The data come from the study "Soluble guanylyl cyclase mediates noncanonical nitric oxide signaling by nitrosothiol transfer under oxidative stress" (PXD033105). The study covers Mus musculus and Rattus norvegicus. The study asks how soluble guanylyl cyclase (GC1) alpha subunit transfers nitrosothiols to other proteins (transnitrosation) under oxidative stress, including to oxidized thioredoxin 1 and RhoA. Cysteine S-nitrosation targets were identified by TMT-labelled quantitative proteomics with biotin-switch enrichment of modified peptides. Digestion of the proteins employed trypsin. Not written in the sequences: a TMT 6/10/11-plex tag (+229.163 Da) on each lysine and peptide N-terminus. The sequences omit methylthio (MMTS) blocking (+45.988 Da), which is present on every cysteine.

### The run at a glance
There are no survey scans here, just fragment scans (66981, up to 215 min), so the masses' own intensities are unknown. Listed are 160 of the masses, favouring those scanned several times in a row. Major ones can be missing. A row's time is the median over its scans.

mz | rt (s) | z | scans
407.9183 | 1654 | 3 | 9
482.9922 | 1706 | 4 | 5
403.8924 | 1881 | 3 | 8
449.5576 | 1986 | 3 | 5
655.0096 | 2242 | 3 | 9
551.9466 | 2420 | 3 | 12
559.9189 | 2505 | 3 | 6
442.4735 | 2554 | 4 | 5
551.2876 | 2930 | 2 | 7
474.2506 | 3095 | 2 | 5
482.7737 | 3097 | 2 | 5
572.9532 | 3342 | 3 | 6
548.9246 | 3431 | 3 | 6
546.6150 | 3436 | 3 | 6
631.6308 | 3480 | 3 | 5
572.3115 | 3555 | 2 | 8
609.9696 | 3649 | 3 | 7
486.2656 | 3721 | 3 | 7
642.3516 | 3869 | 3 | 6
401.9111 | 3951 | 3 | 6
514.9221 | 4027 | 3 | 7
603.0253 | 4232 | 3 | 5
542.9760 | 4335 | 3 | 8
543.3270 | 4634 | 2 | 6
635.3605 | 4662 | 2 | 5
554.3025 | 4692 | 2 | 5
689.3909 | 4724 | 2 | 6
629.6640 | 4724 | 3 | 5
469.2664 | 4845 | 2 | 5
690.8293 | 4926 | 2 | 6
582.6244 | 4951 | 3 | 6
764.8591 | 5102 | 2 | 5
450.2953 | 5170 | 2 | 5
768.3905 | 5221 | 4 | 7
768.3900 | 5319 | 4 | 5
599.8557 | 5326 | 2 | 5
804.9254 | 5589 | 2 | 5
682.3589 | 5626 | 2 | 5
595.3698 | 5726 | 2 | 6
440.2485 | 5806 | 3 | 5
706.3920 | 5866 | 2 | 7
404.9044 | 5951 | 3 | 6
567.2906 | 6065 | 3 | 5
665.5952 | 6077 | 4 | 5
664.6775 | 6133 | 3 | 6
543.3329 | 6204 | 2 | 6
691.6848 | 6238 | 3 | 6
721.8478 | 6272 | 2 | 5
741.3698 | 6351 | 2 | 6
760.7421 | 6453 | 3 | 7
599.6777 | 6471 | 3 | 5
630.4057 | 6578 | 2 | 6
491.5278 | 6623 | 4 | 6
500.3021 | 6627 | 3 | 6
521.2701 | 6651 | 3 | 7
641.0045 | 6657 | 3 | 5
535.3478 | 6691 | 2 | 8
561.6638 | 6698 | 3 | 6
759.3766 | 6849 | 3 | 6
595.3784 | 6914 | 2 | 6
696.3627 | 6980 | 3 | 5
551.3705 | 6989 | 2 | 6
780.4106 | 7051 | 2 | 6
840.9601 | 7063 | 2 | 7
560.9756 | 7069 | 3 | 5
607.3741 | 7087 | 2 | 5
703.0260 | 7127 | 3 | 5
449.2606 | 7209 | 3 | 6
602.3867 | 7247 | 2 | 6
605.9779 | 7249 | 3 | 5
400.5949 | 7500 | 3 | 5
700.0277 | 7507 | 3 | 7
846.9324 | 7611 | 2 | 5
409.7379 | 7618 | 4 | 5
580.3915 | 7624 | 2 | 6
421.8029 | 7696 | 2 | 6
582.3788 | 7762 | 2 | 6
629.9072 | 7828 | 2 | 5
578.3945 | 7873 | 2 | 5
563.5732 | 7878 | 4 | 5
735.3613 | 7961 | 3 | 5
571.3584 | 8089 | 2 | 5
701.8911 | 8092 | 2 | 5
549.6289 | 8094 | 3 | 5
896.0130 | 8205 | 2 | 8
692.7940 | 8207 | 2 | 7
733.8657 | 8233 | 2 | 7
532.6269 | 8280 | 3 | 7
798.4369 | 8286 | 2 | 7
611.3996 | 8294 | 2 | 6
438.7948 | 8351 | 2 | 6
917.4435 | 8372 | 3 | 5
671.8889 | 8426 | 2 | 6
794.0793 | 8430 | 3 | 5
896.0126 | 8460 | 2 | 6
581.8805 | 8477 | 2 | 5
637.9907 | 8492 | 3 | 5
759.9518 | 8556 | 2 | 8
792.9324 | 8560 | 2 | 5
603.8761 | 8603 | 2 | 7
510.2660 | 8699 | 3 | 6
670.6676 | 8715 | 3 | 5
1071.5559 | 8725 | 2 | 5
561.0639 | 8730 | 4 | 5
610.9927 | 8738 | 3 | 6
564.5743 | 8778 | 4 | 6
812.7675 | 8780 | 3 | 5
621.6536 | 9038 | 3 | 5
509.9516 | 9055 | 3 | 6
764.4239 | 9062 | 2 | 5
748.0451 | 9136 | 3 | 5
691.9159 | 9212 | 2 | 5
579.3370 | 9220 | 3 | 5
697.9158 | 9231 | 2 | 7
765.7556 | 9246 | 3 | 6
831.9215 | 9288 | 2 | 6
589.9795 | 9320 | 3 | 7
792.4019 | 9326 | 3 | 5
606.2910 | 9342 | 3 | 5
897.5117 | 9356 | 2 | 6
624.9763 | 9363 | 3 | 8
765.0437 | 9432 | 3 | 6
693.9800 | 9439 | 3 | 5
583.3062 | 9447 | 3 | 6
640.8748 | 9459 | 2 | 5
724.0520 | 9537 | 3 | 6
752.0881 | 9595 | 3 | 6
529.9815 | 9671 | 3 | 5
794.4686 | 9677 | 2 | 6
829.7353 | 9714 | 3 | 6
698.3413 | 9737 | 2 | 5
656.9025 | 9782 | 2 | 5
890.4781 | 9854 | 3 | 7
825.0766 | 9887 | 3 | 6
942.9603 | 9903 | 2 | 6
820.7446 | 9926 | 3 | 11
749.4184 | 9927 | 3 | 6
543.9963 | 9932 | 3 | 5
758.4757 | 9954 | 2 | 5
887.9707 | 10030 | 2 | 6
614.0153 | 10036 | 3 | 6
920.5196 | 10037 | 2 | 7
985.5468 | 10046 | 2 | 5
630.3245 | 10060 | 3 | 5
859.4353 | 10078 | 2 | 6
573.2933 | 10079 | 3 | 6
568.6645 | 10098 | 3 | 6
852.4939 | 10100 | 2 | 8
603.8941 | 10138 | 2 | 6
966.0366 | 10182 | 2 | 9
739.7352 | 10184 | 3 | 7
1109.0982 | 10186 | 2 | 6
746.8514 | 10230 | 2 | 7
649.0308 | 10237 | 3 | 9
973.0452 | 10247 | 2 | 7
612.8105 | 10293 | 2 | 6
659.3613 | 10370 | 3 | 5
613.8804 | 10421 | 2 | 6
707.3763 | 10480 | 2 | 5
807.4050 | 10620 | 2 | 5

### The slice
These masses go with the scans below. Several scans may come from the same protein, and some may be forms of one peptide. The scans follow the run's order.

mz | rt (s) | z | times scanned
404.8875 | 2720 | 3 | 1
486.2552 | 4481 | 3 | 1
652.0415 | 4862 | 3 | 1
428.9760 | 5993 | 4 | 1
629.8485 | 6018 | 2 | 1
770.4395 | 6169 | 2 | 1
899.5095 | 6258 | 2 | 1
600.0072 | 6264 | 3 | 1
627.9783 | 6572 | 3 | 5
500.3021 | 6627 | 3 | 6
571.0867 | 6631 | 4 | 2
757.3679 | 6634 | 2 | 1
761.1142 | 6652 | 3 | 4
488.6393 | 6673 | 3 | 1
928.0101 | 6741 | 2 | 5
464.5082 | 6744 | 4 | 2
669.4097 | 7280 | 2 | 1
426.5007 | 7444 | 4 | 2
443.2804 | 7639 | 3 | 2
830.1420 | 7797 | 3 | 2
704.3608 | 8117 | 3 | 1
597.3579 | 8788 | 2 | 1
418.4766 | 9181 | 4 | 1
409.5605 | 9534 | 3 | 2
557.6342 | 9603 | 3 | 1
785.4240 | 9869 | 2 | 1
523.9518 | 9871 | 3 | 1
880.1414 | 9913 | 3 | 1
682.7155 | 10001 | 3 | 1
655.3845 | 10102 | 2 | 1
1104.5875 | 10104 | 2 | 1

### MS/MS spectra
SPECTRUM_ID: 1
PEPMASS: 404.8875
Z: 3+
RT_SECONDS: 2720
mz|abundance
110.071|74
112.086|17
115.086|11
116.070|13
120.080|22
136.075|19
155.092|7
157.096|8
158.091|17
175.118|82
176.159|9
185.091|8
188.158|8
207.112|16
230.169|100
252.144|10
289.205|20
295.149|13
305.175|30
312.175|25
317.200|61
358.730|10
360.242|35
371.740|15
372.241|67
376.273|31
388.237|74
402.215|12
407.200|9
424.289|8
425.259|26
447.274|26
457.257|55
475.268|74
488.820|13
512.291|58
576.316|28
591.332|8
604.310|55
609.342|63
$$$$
Assignments: cleaved tag at 230.169 | y1 at 175.118 | b3 at 475.268 | b2 at 388.237 | immonium H at 110.071 | y5 at 609.342 | b1 at 317.200 | y4 at 512.291 | b3-H2O at 457.257 | b4 at 604.310 | a2 at 360.242 | y5++ at 305.175 | a4 at 576.316 | y3 at 425.259 | a3 at 447.274 | y2 at 312.175 | a1 at 289.205 | immonium R-NH3 at 112.086 | y1-NH3 at 158.091 | y2-NH3 at 295.149 | int(PS) at 185.091 | y5-H2O at 591.332 | int(PS-CO) at 157.096
Top candidate: SASEPSLHR, probability 0.99
From: Serine/threonine-protein kinase A-Raf (Araf, P14056, Rattus norvegicus) (or a close relative)

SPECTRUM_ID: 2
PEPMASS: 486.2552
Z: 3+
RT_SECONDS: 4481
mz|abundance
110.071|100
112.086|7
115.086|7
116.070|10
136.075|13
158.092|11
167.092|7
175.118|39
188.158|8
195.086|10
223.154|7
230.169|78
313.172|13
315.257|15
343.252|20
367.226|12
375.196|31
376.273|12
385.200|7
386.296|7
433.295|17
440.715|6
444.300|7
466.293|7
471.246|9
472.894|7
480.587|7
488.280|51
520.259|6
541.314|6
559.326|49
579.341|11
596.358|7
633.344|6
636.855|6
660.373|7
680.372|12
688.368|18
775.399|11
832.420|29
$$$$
Assignments: immonium H at 110.071 | cleaved tag at 230.169 | y4 at 488.280 | b3 at 559.326 | y1 at 175.118 | y3 at 375.196 | b6 at 832.420 | b1 at 343.252 | b4 at 688.368 | a1 at 315.257 | y5++ at 313.172 | b5 at 775.399 | y1-NH3 at 158.092 | int(GH) at 195.086 | y7++ at 385.200 | b2 at 444.300 | int(GH-CO) at 167.092 | a4 at 660.373 | immonium R-NH3 at 112.086 | y8-H2O++ at 440.715 | b3-H2O at 541.314
Top candidate: ITDESGHLAER, probability 0.99
From: YLP motif-containing protein 1 (Ylpm1, P0CB49, Rattus norvegicus)

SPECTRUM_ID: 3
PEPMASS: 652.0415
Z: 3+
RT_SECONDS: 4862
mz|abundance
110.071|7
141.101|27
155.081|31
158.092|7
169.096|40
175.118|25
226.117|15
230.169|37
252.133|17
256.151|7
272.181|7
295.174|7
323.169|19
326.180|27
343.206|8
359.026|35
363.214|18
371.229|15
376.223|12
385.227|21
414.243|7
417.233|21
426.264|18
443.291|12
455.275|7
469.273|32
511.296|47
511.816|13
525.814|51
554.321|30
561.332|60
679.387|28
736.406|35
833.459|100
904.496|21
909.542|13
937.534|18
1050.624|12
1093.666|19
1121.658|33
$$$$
Assignments: y9 at 833.459 | b9++ at 561.332 | b8++ at 525.814 | y5 at 511.296 | int(PA) at 169.096 | cleaved tag at 230.169 | y8 at 736.406 | b9 at 1121.658 | b7++ at 469.273 | int(PG) at 155.081 | b3-NH3 at 554.321 | y7 at 679.387 | y3-NH3 at 326.180 | int(PA-CO) at 141.101 | y1 at 175.118 | y9++ at 417.233 | b5++ at 385.227 | y10 at 904.496 | a9 at 1093.666 | int(APGP) at 323.169 | b2-NH3 at 426.264 | b7 at 937.534 | int(PGP) at 252.133 | int(QP) at 226.117 | a7 at 909.542 | b8 at 1050.624 | b2 at 443.291 | b5-H2O++ at 376.223 | y3 at 343.206 | y1-NH3 at 158.092 | y4 at 414.243 | y5++ at 256.151
Top candidate: RGQPTPALAPGPAPAPAR, probability 0.98
From: DnaJ homolog subfamily B member 6 (Dnajb6, Q6AYU3, Rattus norvegicus)

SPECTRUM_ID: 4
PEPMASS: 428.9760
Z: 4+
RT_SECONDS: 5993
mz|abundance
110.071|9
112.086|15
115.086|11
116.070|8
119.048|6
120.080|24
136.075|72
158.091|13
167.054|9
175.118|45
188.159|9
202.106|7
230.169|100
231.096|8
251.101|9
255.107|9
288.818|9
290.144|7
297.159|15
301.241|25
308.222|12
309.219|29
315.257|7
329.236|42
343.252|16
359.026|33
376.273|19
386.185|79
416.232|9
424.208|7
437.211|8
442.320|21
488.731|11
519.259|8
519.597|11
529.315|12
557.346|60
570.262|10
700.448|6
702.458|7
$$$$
Assignments: cleaved tag at 230.169 | y8+++ at 386.185 | immonium Y at 136.075 | b3 at 557.346 | y1 at 175.118 | b1 at 329.236 | a1 at 301.241 | immonium F at 120.080 | b2 at 442.320 | immonium R-NH3 at 112.086 | y4++ at 297.159 | y1-NH3 at 158.091 | y7-NH3++ at 488.731 | y8-NH3++ at 570.262 | y6+++ at 288.818 | y3 at 437.211 | y6-NH3++ at 424.208 | y2 at 290.144
Top candidate: VLDYERDRFDR, probability 0.99
From: YLP motif-containing protein 1 (Ylpm1, P0CB49, Rattus norvegicus)

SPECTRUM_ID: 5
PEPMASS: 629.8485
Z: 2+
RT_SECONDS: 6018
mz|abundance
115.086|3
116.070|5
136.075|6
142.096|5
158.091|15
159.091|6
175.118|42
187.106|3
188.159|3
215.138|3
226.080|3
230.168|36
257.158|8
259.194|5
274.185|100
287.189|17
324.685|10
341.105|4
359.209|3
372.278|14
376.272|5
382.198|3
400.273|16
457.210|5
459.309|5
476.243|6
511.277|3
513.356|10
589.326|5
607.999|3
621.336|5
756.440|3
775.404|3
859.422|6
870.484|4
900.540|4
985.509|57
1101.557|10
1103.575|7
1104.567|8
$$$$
Assignments: y2 at 274.185 | b7 at 985.509 | y1 at 175.118 | cleaved tag at 230.168 | b1 at 287.189 | b2 at 400.273 | y1-NH3 at 158.091 | a2 at 372.278 | b3 at 513.356 | y2-NH3 at 257.158 | y7 at 859.422 | a1 at 259.194 | parent-NH3++ at 621.336 | b6 at 870.484 | b5 at 756.440
Top candidate: GILDQNDVR, probability 0.99
From: Prostamide/prostaglandin F synthase (Prxl2b, D3ZVR7, Rattus norvegicus)

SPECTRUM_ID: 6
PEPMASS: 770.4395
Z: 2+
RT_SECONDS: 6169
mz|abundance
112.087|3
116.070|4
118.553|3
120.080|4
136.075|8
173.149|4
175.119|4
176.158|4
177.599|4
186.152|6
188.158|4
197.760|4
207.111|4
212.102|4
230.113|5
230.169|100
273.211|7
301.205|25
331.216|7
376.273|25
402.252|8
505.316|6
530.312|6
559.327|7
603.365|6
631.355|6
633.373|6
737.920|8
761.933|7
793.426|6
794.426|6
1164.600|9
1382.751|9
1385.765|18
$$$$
Assignments: cleaved tag at 230.169 | y1 at 376.273 | b1 at 301.205 | b8 at 1164.600 | immonium Y at 136.075 | b2 at 402.252 | parent-NH3++ at 761.933 | a1 at 273.211 | b4 at 631.355 | b5 at 794.426 | a4 at 603.365 | b3 at 530.312 | y2 at 505.316 | y3 at 633.373
Top candidate: ATQTYLQEK, probability 0.99
From: YLP motif-containing protein 1 (Ylpm1, P0CB49, Rattus norvegicus)

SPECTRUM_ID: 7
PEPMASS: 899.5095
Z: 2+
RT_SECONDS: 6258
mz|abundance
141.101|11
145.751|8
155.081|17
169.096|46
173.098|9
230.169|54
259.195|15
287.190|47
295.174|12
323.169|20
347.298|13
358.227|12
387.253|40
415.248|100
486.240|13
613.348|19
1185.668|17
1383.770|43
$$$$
Assignments: b2 at 415.248 | cleaved tag at 230.169 | b1 at 287.190 | int(PA) at 169.096 | y15 at 1383.770 | a2 at 387.253 | int(APGP) at 323.169 | b4 at 613.348 | int(PG) at 155.081 | y13 at 1185.668 | a1 at 259.195 | int(PA-CO) at 141.101
Top candidate: GQPTPALAPGPAPAPAR, probability 0.60; else other, probability 0.40
From: DnaJ homolog subfamily B member 6 (Dnajb6, Q6AYU3, Rattus norvegicus), if the peptide is right

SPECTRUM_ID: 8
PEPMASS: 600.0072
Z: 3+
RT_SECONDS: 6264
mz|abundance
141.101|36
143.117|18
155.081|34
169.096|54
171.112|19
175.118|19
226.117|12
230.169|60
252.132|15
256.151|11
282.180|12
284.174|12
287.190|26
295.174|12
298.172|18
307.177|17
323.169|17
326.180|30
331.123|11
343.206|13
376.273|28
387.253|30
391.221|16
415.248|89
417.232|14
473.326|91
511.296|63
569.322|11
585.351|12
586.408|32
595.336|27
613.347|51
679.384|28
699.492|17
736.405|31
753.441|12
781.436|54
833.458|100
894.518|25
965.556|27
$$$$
Against scan 3, this peptide measures about 156.10 Da lighter. Recurring here: scan 3's y1, y3, y5, y5++, y7, y8, y9 and y9++. Shifted by that mass: that scan's b2 to 287.190 (b1 here), b7 to 781.436 (b6 here), b8 to 894.518 (b7 here), b9 to 965.556 (b8 here).
Assignments: y9 at 833.458 | b2 at 415.248 | y5 at 511.296 | cleaved tag at 230.169 | b6 at 781.436 | int(PA) at 169.096 | b4 at 613.347 | int(PA-CO) at 141.101 | int(PG) at 155.081 | y8 at 736.405 | y3-NH3 at 326.180 | a2 at 387.253 | y7 at 679.384 | b8 at 965.556 | b4-H2O at 595.336 | b1 at 287.190 | b7 at 894.518 | y1 at 175.118 | int(APGP) at 323.169 | int(PGP) at 252.132 | y9++ at 417.232 | y3 at 343.206 | a6 at 753.441 | int(PAL) at 282.180 | int(QP) at 226.117 | a4 at 585.351 | y5++ at 256.151
Top candidate: GQPTPALAPGPAPAPAR, probability 0.99
From: DnaJ homolog subfamily B member 6 (Dnajb6, Q6AYU3, Rattus norvegicus)

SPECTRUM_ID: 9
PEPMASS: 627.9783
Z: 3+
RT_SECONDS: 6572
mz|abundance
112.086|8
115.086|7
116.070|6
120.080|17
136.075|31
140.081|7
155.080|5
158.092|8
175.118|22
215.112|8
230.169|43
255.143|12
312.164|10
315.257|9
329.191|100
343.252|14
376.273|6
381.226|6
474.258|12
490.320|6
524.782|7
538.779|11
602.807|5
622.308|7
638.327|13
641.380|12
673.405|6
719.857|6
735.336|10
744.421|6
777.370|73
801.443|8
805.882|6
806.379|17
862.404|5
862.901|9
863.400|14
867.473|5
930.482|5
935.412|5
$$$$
Assignments: y3 at 329.191 | b12++ at 777.370 | cleaved tag at 230.169 | immonium Y at 136.075 | y1 at 175.118 | y8 at 806.379 | immonium F at 120.080 | b1 at 343.252 | b10++ at 638.327 | y2-NH3 at 255.143 | b6++ at 474.258 | b7++ at 538.779 | y3-NH3 at 312.164 | y7 at 735.336 | a1 at 315.257 | b5-NH3 at 801.443 | y1-NH3 at 158.092 | immonium R-NH3 at 112.086 | parent-NH3+++ at 622.308 | b13++ at 805.882 | b4++ at 381.226 | b4-NH3 at 744.421 | b11++ at 719.857 | b2 at 490.320 | b9++ at 602.807 | int(GP) at 155.080 | y9 at 935.412 | b6-NH3 at 930.482
Top candidate: IFRDGEEAGAYDGPR, probability 0.99
From: Protein disulfide-isomerase A3 (Pdia3, P11598, Rattus norvegicus)

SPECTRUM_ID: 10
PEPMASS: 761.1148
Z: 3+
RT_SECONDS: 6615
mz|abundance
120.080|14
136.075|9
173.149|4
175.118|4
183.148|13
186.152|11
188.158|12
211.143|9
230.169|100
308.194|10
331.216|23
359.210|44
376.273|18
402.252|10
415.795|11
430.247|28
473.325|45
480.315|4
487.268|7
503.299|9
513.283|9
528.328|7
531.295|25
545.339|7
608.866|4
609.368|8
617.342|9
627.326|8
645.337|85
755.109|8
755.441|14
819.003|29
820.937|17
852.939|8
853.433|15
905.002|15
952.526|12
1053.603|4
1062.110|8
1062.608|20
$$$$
Assignments: cleaved tag at 230.169 | b4 at 645.337 | y2 at 473.325 | b1 at 359.210 | y10++ at 819.003 | b2 at 430.247 | b3 at 531.295 | a1 at 331.216 | y1 at 376.273 | b12++ at 905.002 | parent-NH3+++ at 755.441 | int(PI-CO) at 183.148 | b7 at 952.526 | y3++ at 415.795 | int(PPI) at 308.194 | a2 at 402.252 | a3 at 503.299 | b3-H2O at 513.283 | a4 at 617.342 | int(PI) at 211.143 | parent-H2O+++ at 755.109 | b4-H2O at 627.326 | y4++ at 480.315 | y6++ at 608.866
Top candidate: EATNPPIIQEEKPK, probability 0.99
From: Protein disulfide-isomerase A3 (Pdia3, P11598, Rattus norvegicus)

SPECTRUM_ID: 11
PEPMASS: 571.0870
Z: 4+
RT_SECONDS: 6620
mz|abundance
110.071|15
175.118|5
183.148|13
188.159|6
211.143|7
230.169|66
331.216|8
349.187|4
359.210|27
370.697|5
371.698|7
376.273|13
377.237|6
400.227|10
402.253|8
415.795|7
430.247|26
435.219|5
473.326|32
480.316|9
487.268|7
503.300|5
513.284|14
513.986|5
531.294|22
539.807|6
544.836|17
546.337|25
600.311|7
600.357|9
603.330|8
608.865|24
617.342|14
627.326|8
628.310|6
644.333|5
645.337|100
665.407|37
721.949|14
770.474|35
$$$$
Same neutral mass as scan 10, at another charge and at about the same time. The peaks in common include scan 10's b2, b3, b4, y1, y2, y3++, y4++ and y6++.
Assignments: b4 at 645.337 | cleaved tag at 230.169 | y7++ at 665.407 | y9++ at 770.474 | y2 at 473.326 | b1 at 359.210 | b2 at 430.247 | y10+++ at 546.337 | y6++ at 608.865 | b3 at 531.294 | y5++ at 544.836 | b3-H2O at 513.284 | y8++ at 721.949 | a4 at 617.342 | y1 at 376.273 | int(PI-CO) at 183.148 | y4++ at 480.316 | y6-NH3++ at 600.357 | a2 at 402.253 | a1 at 331.216 | b4-H2O at 627.326 | y3++ at 415.795 | int(PI) at 211.143 | b4-NH3 at 628.310 | a3 at 503.300 | y9+++ at 513.986
Top candidate: EATNPPIIQEEKPK, probability 0.99
From: Protein disulfide-isomerase A3 (Pdia3, P11598, Rattus norvegicus)

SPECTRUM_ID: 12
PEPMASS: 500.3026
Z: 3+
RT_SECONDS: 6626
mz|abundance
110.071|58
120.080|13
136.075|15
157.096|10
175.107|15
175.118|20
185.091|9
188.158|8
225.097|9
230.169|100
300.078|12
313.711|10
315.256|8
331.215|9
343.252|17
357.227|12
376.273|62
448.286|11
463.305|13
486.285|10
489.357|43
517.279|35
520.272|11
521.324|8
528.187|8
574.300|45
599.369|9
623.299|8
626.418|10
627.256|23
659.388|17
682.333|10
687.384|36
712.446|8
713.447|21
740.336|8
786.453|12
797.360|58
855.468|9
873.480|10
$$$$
Assignments: cleaved tag at 230.169 | y1 at 376.273 | immonium H at 110.071 | b4 at 574.300 | y2 at 489.357 | b5 at 687.384 | b3 at 517.279 | y4 at 713.447 | a5 at 659.388 | y6++ at 463.305 | b6 at 786.453 | y4++ at 357.227 | b7 at 873.480 | y3++ at 313.711 | y3 at 626.418 | b7-H2O at 855.468 | int(SH) at 225.097 | b1 at 331.215
Top candidate: TADGIVSHLK, probability 0.99
From: Protein disulfide-isomerase A3 (Pdia3, P11598, Rattus norvegicus)

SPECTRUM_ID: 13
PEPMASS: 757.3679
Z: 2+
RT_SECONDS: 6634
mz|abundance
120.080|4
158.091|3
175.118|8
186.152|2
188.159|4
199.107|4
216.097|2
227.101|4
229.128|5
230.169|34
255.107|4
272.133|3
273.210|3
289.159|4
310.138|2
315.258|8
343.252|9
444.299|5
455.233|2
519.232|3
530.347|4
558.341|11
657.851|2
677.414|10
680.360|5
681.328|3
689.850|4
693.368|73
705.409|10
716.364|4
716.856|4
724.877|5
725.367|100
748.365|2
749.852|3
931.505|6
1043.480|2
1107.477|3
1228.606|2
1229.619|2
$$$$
Assignments: parent-CH4SO++ at 725.367 | cleaved tag at 230.169 | b3 at 558.341 | b4 at 705.409 | a4 at 677.414 | b1 at 343.252 | y1 at 175.118 | a1 at 315.258 | b6 at 931.505 | b2 at 444.299 | immonium F at 120.080 | a3 at 530.347 | y2 at 289.159 | y4-CH4SO at 519.232 | y1-NH3 at 158.091 | y2-NH3 at 272.133 | y9-CH4SO at 1107.477 | parent-H2O++ at 748.365
Top candidate: LTNFPEM[Oxidation]M[Oxidation]NR, probability 0.99
From: COP9 signalosome complex subunit 2 (Cops2, P61203, Rattus norvegicus)

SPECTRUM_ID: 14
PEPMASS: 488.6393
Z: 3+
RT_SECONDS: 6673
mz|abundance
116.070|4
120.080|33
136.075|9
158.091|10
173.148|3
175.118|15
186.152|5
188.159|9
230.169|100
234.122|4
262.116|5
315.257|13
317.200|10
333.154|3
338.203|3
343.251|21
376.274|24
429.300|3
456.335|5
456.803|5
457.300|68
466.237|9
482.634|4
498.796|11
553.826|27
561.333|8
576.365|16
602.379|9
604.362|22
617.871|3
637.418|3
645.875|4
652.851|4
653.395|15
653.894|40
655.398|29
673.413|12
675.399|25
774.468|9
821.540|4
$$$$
Assignments: cleaved tag at 230.169 | immonium F at 120.080 | b4 at 675.399 | y1 at 376.274 | b3 at 604.362 | b1 at 343.251 | a3 at 576.365 | a1 at 315.257 | y4-NH3 at 673.413 | y3-NH3 at 602.379 | b5 at 774.468 | y8++ at 561.333 | int(NF) at 262.116 | int(NF-CO) at 234.122 | parent-H2O+++ at 482.634 | a2 at 429.300 | int(NFA) at 333.154
Top candidate: LNFAVASRK, probability 0.99
From: Protein disulfide-isomerase A3 (Pdia3, P11598, Rattus norvegicus)

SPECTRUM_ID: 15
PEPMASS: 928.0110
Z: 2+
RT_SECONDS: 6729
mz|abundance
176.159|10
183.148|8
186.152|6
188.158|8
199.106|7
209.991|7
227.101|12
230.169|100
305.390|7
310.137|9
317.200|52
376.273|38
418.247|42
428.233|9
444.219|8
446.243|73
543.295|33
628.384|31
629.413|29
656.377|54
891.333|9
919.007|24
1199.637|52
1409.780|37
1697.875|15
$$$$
Assignments: cleaved tag at 230.169 | b2 at 446.243 | b4 at 656.377 | b1 at 317.200 | y9 at 1199.637 | a2 at 418.247 | y1 at 376.273 | y11 at 1409.780 | b3 at 543.295 | a4 at 628.384 | y4 at 629.413 | parent-H2O++ at 919.007 | int(EP) at 227.101 | b2-H2O at 428.233 | int(EP-CO) at 199.106
Top candidate: SEPIPETNEGPVK, probability 0.99
From: Protein disulfide-isomerase A3 (Pdia3, P11598, Rattus norvegicus)

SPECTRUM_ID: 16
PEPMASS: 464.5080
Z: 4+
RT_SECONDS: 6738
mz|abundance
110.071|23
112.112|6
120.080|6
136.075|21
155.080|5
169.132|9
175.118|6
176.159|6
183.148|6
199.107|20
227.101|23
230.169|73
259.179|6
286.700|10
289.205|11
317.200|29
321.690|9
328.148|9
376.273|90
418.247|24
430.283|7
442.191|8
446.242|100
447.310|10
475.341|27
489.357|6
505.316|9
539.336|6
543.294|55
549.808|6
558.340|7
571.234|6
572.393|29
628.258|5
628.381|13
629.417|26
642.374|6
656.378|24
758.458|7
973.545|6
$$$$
The same neutral mass as scan 15, at another charge and at about the same time. Shared peaks include that scan's b1, b2, b3, b4, y1 and y4.
Assignments: b2 at 446.242 | y1 at 376.273 | cleaved tag at 230.169 | b3 at 543.294 | y3 at 572.393 | b1 at 317.200 | y2 at 475.341 | y4 at 629.417 | b4 at 656.378 | a2 at 418.247 | int(EP) at 227.101 | int(EP-CO) at 199.107 | a4 at 628.381 | a1 at 289.205 | y3++ at 286.700 | int(PET) at 328.148 | int(PETN) at 442.191 | y5 at 758.458 | y7 at 973.545 | int(PETNE) at 571.234 | int(GP) at 155.080 | int(PETNEG) at 628.258
Top candidate: SEPIPETNEGPVK, probability 0.99
From: Protein disulfide-isomerase A3 (Pdia3, P11598, Rattus norvegicus)

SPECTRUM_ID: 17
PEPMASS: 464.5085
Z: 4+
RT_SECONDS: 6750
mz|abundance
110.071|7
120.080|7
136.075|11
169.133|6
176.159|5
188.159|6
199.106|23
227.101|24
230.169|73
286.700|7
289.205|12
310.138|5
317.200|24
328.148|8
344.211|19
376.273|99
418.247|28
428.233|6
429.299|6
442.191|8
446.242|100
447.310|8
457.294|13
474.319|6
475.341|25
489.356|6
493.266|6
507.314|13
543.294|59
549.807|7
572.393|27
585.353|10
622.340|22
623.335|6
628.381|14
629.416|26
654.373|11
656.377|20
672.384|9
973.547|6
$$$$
The same precursor as scan 16 and at about the same time. Recurring here: that scan's b3, b4, y1, y2, y3, y3++, y4 and y7.
Assignments: b2 at 446.242 | y1 at 376.273 | cleaved tag at 230.169 | b3 at 543.294 | a2 at 418.247 | y3 at 572.393 | y4 at 629.416 | y2 at 475.341 | int(EP) at 227.101 | b1 at 317.200 | int(EP-CO) at 199.106 | b4 at 656.377 | a4 at 628.381 | a1 at 289.205 | int(PET) at 328.148 | int(PETN) at 442.191 | y3++ at 286.700 | y7 at 973.547 | b2-H2O at 428.233 | int(PET-H2O) at 310.138
Top candidate: SEPIPETNEGPVK, probability 0.99
From: Protein disulfide-isomerase A3 (Pdia3, P11598, Rattus norvegicus)

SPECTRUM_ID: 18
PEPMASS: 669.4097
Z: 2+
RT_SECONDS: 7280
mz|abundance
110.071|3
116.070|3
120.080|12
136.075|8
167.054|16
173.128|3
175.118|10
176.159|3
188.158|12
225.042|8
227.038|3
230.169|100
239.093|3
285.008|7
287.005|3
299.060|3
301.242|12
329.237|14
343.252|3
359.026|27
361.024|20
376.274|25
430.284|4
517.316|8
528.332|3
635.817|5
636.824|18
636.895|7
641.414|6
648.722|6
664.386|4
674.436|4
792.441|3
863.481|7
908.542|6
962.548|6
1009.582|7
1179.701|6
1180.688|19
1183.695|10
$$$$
Assignments: cleaved tag at 230.169 | y1 at 376.274 | b1 at 329.237 | a1 at 301.242 | immonium F at 120.080 | b3 at 517.316 | b6 at 863.481 | y7 at 1009.582 | b7 at 962.548 | y6 at 908.542 | y4 at 674.436 | b2 at 430.284 | b4 at 664.386 | b5 at 792.441
Top candidate: VTSFQAVK, probability 0.99
From: YLP motif-containing protein 1 (Ylpm1, P0CB49, Rattus norvegicus)

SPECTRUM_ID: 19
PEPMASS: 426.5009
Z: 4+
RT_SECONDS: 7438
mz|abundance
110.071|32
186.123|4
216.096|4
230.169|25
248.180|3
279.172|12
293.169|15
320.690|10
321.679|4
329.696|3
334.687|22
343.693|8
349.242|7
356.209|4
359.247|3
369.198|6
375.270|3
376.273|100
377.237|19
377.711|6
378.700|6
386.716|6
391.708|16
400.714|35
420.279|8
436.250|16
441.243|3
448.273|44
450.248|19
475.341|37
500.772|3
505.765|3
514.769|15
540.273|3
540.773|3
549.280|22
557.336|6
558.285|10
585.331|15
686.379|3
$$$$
Assignments: y1 at 376.273 | b2 at 448.273 | y2 at 475.341 | b5++ at 400.714 | immonium H at 110.071 | cleaved tag at 230.169 | b8-H2O++ at 549.280 | b4-H2O++ at 334.687 | b1 at 377.237 | b6++ at 450.248 | b5-H2O++ at 391.708 | b7++ at 514.769 | b3++ at 293.169 | b3 at 585.331 | b8++ at 558.285 | b4++ at 343.693 | a2 at 420.279 | a1 at 349.242 | a3 at 557.336 | int(TN) at 216.096 | b4 at 686.379 | b6-H2O++ at 441.243 | b7-H2O++ at 505.765 | y1-NH3 at 359.247
Top candidate: FAHTNVESLVK, probability 0.99
From: Protein disulfide-isomerase A3 (Pdia3, P11598, Rattus norvegicus)

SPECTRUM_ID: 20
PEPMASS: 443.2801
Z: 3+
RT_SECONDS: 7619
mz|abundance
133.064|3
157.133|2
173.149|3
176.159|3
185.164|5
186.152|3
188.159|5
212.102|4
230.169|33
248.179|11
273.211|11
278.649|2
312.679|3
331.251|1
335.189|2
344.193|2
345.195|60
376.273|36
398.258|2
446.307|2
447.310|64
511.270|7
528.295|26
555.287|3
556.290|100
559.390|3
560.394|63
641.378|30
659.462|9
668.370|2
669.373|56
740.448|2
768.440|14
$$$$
Assignments: b3 at 556.290 | y2 at 447.310 | y3 at 560.394 | b1 at 345.195 | b4 at 669.373 | y1 at 376.273 | cleaved tag at 230.169 | a4 at 641.378 | a3 at 528.295 | b5 at 768.440 | y4 at 659.462 | int(PN) at 212.102 | a5 at 740.448
Top candidate: DPNIVIAK, probability 0.99
From: Protein disulfide-isomerase A3 (Pdia3, P11598, Rattus norvegicus)

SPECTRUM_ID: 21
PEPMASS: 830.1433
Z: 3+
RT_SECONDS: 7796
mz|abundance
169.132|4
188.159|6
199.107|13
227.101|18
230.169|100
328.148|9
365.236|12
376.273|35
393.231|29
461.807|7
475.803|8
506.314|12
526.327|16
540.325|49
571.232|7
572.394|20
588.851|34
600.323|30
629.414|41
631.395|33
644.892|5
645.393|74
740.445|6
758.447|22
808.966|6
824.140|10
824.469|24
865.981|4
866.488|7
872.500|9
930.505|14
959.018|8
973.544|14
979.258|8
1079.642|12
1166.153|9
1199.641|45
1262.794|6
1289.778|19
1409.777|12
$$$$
Against scan 15, the neutral mass is about 633.40 Da heavier. Recurring here: scan 15's y1, y4, y9 and y11. Moved by the same mass: that scan's b2 to 1079.642 (b5 here), b4 to 1289.778 (b7 here).
Assignments: cleaved tag at 230.169 | b7++ at 645.393 | b5++ at 540.325 | y9 at 1199.641 | y4 at 629.414 | y1 at 376.273 | b6++ at 588.851 | y9++ at 600.323 | b1 at 393.231 | parent-NH3+++ at 824.469 | y3 at 572.394 | b7 at 1289.778 | int(EP) at 227.101 | y7 at 973.544 | b12++ at 930.505 | int(EP-CO) at 199.107 | b2 at 506.314 | b5 at 1079.642 | a1 at 365.236 | y11 at 1409.777 | parent-H2O+++ at 824.140 | y6 at 872.500 | int(PET) at 328.148 | b13++ at 959.018 | b4++ at 475.803 | b11++ isotope at 866.488 | int(PETNE) at 571.232 | y5-H2O at 740.445 | b10++ at 808.966 | b11++ at 865.981
Top candidate: YLKSEPIPETNEGPVK, probability 0.99
From: Protein disulfide-isomerase A3 (Pdia3, P11598, Rattus norvegicus)

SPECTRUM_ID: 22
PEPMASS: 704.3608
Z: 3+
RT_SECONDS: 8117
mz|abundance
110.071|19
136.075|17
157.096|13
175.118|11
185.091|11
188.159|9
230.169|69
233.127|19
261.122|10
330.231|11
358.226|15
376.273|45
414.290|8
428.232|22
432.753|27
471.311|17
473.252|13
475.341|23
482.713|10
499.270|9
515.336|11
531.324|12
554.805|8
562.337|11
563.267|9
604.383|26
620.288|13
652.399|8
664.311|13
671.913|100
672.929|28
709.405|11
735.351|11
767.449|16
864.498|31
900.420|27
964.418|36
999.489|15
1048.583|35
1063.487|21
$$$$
Assignments: cleaved tag at 230.169 | y1 at 376.273 | b7 at 964.418 | y7 at 1048.583 | y5 at 864.498 | b7-CH4SO at 900.420 | y5++ at 432.753 | y3 at 604.383 | y2 at 475.341 | b2-CH4SO at 428.232 | b8 at 1063.487 | immonium Y at 136.075 | y4 at 767.449 | b8-CH4SO at 999.489 | b4 at 664.311 | b5 at 735.351 | b3-CH4SO at 499.270 | b3 at 563.267
Top candidate: M[Oxidation]DATANDVPSPYEVK, probability 0.99
From: Protein disulfide-isomerase A3 (Pdia3, P11598, Rattus norvegicus)

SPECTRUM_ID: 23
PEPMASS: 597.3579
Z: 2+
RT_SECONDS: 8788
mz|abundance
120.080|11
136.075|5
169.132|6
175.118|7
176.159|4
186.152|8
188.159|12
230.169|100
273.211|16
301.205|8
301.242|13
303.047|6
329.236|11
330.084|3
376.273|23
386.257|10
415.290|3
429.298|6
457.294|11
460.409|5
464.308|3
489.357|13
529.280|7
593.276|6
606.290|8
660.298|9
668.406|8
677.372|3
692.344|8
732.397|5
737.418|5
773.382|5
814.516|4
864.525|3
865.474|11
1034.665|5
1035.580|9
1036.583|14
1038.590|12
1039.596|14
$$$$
Assignments: cleaved tag at 230.169 | y1 at 376.273 | a1 at 301.242 | y2 at 489.357 | b3 at 457.294 | b1 at 329.236 | y6 at 865.474 | b2 at 386.257 | b4 at 606.290 | a3 at 429.298 | y4 at 737.418
Top candidate: VGACVLK, probability 0.99
From: Prostamide/prostaglandin F synthase (Prxl2b, D3ZVR7, Rattus norvegicus)

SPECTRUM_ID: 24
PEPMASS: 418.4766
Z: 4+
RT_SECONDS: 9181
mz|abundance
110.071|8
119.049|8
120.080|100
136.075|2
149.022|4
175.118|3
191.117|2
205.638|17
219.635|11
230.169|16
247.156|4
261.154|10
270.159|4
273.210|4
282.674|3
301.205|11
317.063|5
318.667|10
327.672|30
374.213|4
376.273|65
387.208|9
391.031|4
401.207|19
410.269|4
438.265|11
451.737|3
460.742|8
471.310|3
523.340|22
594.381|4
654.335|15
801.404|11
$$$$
Assignments: immonium F at 120.080 | y1 at 376.273 | b4++ at 327.672 | y2 at 523.340 | b5++ at 401.207 | cleaved tag at 230.169 | b4 at 654.335 | b2++ at 219.635 | b5 at 801.404 | b1 at 301.205 | b2 at 438.265 | b3-H2O++ at 261.154 | b4-H2O++ at 318.667 | immonium H at 110.071 | a1 at 273.210 | a2 at 410.269 | b3++ at 270.159 | y3 at 594.381
Top candidate: AHTDFFEAFK, probability 0.99
From: COP9 signalosome complex subunit 2 (Cops2, P61203, Rattus norvegicus)

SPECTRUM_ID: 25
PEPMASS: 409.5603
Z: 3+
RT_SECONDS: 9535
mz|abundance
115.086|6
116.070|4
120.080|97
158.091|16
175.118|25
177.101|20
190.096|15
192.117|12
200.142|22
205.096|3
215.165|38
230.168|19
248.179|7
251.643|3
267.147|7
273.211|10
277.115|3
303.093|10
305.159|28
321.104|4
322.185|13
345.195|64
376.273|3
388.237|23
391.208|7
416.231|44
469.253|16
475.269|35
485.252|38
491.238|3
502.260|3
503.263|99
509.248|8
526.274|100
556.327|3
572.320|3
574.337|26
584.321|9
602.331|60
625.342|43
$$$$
Assignments: y4 at 526.274 | b3 at 503.263 | immonium F at 120.080 | b1 at 345.195 | b4 at 602.331 | b2 at 416.231 | y5 at 625.342 | b3-H2O at 485.252 | a3 at 475.269 | y2-NH3 at 305.159 | a4 at 574.337 | y1 at 175.118 | a2 at 388.237 | int(GF-CO) at 177.101 | cleaved tag at 230.168 | y1-NH3 at 158.091 | y3 at 469.253 | y2 at 322.185 | b4-H2O at 584.321 | y4-NH3 at 509.248 | int(GF) at 205.096
Top candidate: DASVVGFFR, probability 0.99
From: Protein disulfide-isomerase A3 (Pdia3, P11598, Rattus norvegicus)

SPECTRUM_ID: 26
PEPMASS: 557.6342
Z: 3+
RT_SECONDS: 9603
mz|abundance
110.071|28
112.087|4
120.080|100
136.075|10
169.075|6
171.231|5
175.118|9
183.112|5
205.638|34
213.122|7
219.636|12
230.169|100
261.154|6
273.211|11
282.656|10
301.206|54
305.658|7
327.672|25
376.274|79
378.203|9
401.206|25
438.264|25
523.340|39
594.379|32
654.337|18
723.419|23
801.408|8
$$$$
Same neutral mass as scan 24, at another charge, but 7 min later. Shared peaks include that scan's b2++, b4, b4++, b5, b5++, y1, y2 and y3.
Assignments: cleaved tag at 230.169 | immonium F at 120.080 | y1 at 376.274 | b1 at 301.206 | y2 at 523.340 | y3 at 594.379 | immonium H at 110.071 | b2 at 438.264 | b5++ at 401.206 | b4++ at 327.672 | y4 at 723.419 | b4 at 654.337 | b2++ at 219.636 | a1 at 273.211 | b5 at 801.408 | b3-H2O++ at 261.154
Top candidate: AHTDFFEAFK, probability 0.99
From: COP9 signalosome complex subunit 2 (Cops2, P61203, Rattus norvegicus)

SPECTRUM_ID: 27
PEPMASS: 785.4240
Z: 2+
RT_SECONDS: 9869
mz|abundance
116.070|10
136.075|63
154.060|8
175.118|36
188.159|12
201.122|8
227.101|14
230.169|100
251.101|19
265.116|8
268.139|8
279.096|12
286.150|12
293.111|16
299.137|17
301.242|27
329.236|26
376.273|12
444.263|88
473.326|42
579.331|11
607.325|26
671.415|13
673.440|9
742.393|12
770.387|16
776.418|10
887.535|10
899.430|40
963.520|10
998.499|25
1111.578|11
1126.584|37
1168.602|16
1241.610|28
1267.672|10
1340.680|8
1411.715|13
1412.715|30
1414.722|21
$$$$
Assignments: cleaved tag at 230.169 | b2 at 444.263 | immonium Y at 136.075 | b5 at 899.430 | y9 at 1126.584 | y1 at 175.118 | y10 at 1241.610 | a1 at 301.242 | b3 at 607.325 | b1 at 329.236 | b6 at 998.499 | int(DY-CO) at 251.101 | b4 at 770.387 | int(YE) at 293.111 | b8 at 1168.602 | y6 at 671.415 | a4 at 742.393 | int(DY) at 279.096 | y2-NH3 at 286.150 | a3 at 579.331 | b7 at 1111.578 | parent-H2O++ at 776.418 | b9 at 1267.672 | y8 at 963.520 | int(YE-CO) at 265.116
Top candidate: VDYYEVLGVQR, probability 0.99
From: DnaJ homolog subfamily B member 6 (Dnajb6, Q6AYU3, Rattus norvegicus) (or a close relative)

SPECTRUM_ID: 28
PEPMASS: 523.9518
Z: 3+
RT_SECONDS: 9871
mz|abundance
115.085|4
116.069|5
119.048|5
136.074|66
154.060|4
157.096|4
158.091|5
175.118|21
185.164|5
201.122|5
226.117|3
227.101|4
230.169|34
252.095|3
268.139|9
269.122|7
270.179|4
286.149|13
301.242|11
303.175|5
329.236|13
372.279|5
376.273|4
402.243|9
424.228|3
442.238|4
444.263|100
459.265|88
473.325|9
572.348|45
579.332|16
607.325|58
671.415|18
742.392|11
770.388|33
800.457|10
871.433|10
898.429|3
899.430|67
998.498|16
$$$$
The same neutral mass as scan 27, in a different charge state and at about the same time. The peaks in common include scan 27's b1, b2, b3, b4, b5, b6, y1 and y6.
Assignments: b2 at 444.263 | y4 at 459.265 | b5 at 899.430 | immonium Y at 136.074 | b3 at 607.325 | y5 at 572.348 | cleaved tag at 230.169 | b4 at 770.388 | y1 at 175.118 | y6 at 671.415 | b6 at 998.498 | a3 at 579.332 | y2-NH3 at 286.149 | b1 at 329.236 | a1 at 301.242 | a4 at 742.392 | y7 at 800.457 | a5 at 871.433 | y3 at 402.243 | y2 at 303.175 | y1-NH3 at 158.091 | y4-NH3 at 442.238 | int(GV) at 157.096 | int(VLG) at 270.179
Top candidate: VDYYEVLGVQR, probability 0.99
From: DnaJ homolog subfamily B member 6 (Dnajb6, Q6AYU3, Rattus norvegicus) (or a close relative)

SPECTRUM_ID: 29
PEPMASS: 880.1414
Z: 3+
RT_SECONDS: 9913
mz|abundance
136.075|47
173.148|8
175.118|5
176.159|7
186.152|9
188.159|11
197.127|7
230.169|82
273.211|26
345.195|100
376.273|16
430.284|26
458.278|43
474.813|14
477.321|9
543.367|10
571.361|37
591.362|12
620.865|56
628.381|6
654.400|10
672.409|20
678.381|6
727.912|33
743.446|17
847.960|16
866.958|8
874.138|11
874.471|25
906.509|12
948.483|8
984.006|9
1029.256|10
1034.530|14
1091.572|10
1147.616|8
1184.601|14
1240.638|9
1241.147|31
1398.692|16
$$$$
Assignments: b1 at 345.195 | cleaved tag at 230.169 | y6++ at 620.865 | immonium Y at 136.075 | b2 at 458.278 | b3 at 571.361 | y8++ at 727.912 | a2 at 430.284 | parent-NH3+++ at 874.471 | b4 at 672.409 | b5 at 743.446 | b10 at 1398.692 | y1 at 376.273 | y13++ at 1034.530 | y4++ at 474.813 | b8 at 1184.601 | y3 at 591.362 | b6 at 906.509 | parent-H2O+++ at 874.138 | b4-H2O at 654.400 | a3 at 543.367 | y2 at 477.321 | y12++ at 984.006 | y11++ at 948.483 | y15++ at 1147.616 | y10++ at 866.958 | y7++ at 678.381
Top candidate: DLLTAYYDVDYEKNTK, probability 0.99
From: Protein disulfide-isomerase A3 (Pdia3, P11598, Rattus norvegicus)

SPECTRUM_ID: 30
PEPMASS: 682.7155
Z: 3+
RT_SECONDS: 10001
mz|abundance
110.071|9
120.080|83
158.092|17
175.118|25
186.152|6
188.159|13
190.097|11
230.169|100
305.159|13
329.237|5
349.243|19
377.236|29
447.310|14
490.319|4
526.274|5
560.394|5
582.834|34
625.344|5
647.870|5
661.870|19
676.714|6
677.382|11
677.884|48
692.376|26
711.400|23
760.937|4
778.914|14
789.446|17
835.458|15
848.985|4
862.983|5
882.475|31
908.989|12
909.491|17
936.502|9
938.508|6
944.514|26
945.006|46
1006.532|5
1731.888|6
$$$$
Compared with scan 25, the neutral mass is about 819.47 Da heavier. The peaks in common include that scan's y1, y4 and y5.
Assignments: cleaved tag at 230.169 | immonium F at 120.080 | y10++ at 677.884 | b6++ at 582.834 | y8 at 882.475 | b1 at 377.236 | b4 at 692.376 | y1 at 175.118 | b9++ at 711.400 | a1 at 349.243 | b8++ at 661.870 | b11++ at 789.446 | y1-NH3 at 158.092 | y13++ at 835.458 | y12++ at 778.914 | y2-NH3 at 305.159 | parent-H2O+++ at 676.714 | b12++ at 862.983 | y5 at 625.344 | y4 at 526.274 | b10++ at 760.937 | b2 at 490.319
Top candidate: FISDKDASVVGFFR, probability 0.99
From: Protein disulfide-isomerase A3 (Pdia3, P11598, Rattus norvegicus)

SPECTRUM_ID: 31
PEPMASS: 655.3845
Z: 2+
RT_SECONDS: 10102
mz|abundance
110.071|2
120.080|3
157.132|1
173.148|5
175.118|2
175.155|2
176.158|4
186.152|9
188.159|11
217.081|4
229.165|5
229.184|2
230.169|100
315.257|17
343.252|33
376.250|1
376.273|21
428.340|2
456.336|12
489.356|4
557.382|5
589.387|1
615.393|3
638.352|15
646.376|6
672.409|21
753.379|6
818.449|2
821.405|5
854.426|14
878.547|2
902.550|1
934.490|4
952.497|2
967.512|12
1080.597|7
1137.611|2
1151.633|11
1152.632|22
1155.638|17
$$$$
Assignments: cleaved tag at 230.169 | b1 at 343.252 | b4 at 672.409 | y1 at 376.273 | a1 at 315.257 | y3 at 638.352 | y5 at 854.426 | b2 at 456.336 | y6 at 967.512 | parent-H2O++ at 646.376 | y4 at 753.379 | b5 at 821.405 | b3 at 557.382 | int(TD) at 217.081 | y2 at 489.356 | b6 at 934.490 | a2 at 428.340
Top candidate: LLTDCLK, probability 0.99
From: Serine/threonine-protein kinase A-Raf (Araf, P14056, Rattus norvegicus)

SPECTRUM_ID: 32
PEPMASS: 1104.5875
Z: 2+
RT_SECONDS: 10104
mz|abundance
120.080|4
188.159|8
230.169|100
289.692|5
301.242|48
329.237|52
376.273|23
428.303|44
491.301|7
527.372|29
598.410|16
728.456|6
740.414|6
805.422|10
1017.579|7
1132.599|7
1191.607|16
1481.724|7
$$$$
Assignments: cleaved tag at 230.169 | b1 at 329.237 | a1 at 301.242 | b2 at 428.303 | b3 at 527.372 | y1 at 376.273 | b4 at 598.410 | b9 at 1191.607 | y5 at 805.422 | y11 at 1481.724 | y2 at 491.301 | y8 at 1132.599 | y7 at 1017.579 | immonium F at 120.080
Top candidate: VVVAESFDDIVNAEDK, probability 0.99
From: Protein disulfide-isomerase A3 (Pdia3, P11598, Rattus norvegicus)

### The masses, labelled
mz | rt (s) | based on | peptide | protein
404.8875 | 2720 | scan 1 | SASEPSLHR | Araf (or a close relative)
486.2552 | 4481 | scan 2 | ITDESGHLAER | Ylpm1
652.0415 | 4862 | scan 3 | RGQPTPALAPGPAPAPAR | Dnajb6
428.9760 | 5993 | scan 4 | VLDYERDRFDR | Ylpm1
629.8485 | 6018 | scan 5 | GILDQNDVR | Prxl2b
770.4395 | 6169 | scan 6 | ATQTYLQEK | Ylpm1
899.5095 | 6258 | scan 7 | GQPTPALAPGPAPAPAR (uncertain) | Dnajb6, if the peptide is right
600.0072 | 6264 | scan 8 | GQPTPALAPGPAPAPAR | Dnajb6
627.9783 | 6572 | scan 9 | IFRDGEEAGAYDGPR | Pdia3
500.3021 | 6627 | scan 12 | TADGIVSHLK | Pdia3
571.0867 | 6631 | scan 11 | EATNPPIIQEEKPK | Pdia3
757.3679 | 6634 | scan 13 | LTNFPEM[Oxidation]M[Oxidation]NR | Cops2
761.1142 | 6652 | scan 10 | EATNPPIIQEEKPK | Pdia3
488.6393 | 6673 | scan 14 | LNFAVASRK | Pdia3
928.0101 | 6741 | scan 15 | SEPIPETNEGPVK | Pdia3
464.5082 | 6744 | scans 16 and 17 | SEPIPETNEGPVK | Pdia3
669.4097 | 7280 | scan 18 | VTSFQAVK | Ylpm1
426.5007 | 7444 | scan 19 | FAHTNVESLVK | Pdia3
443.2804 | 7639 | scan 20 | DPNIVIAK | Pdia3
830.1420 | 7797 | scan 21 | YLKSEPIPETNEGPVK | Pdia3
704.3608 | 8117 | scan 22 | M[Oxidation]DATANDVPSPYEVK | Pdia3
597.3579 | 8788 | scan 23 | VGACVLK | Prxl2b
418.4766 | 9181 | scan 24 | AHTDFFEAFK | Cops2
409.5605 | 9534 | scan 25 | DASVVGFFR | Pdia3
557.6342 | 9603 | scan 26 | AHTDFFEAFK | Cops2
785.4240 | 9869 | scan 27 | VDYYEVLGVQR | Dnajb6 (or a close relative)
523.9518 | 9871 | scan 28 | VDYYEVLGVQR | Dnajb6 (or a close relative)
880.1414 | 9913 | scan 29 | DLLTAYYDVDYEKNTK | Pdia3
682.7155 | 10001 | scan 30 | FISDKDASVVGFFR | Pdia3
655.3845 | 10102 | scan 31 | LLTDCLK | Araf
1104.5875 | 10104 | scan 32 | VVVAESFDDIVNAEDK | Pdia3

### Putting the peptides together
- Scans 1 and 31: 2 peptides of Serine/threonine-protein kinase A-Raf (Araf, P14056, Rattus norvegicus). These scans cover residues 543-549 and 578-586 of its 604 residues. 1 of the peptides could also come from a close relative.
- Scans 2, 4, 6 and 18: 4 peptides of YLP motif-containing protein 1 (Ylpm1, P0CB49, Rattus norvegicus). These scans cover residues 449-465, 955-965 and 1358-1368 of its 1376 residues.
- Scans 3, 8, 27 and 28: 3 peptides of DnaJ homolog subfamily B member 6 (Dnajb6, Q6AYU3, Rattus norvegicus). These scans cover residues 2-12 and 246-263 of its 357 residues. 1 of the peptides could also come from a close relative. Scan 7 may belong here too.
- Scans 5 and 23: 2 peptides of Prostamide/prostaglandin F synthase (Prxl2b, D3ZVR7, Rattus norvegicus). These scans cover residues 9-15 and 59-67 of its 201 residues.
- Scans 9, 10, 11, 12, 14, 15, 16, 17, 19, 20, 21, 22, 25, 29, 30 and 32: 13 peptides of Protein disulfide-isomerase A3 (Pdia3, P11598, Rattus norvegicus). These scans cover residues 105-129, 148-161, 184-194, 259-274, 297-305, 364-395, 426-448 and 483-496 of its 505 residues.
- Scans 13, 24 and 26: 2 peptides of COP9 signalosome complex subunit 2 (Cops2, P61203, Rattus norvegicus). These scans cover residues 82-91 and 254-263 of its 443 residues.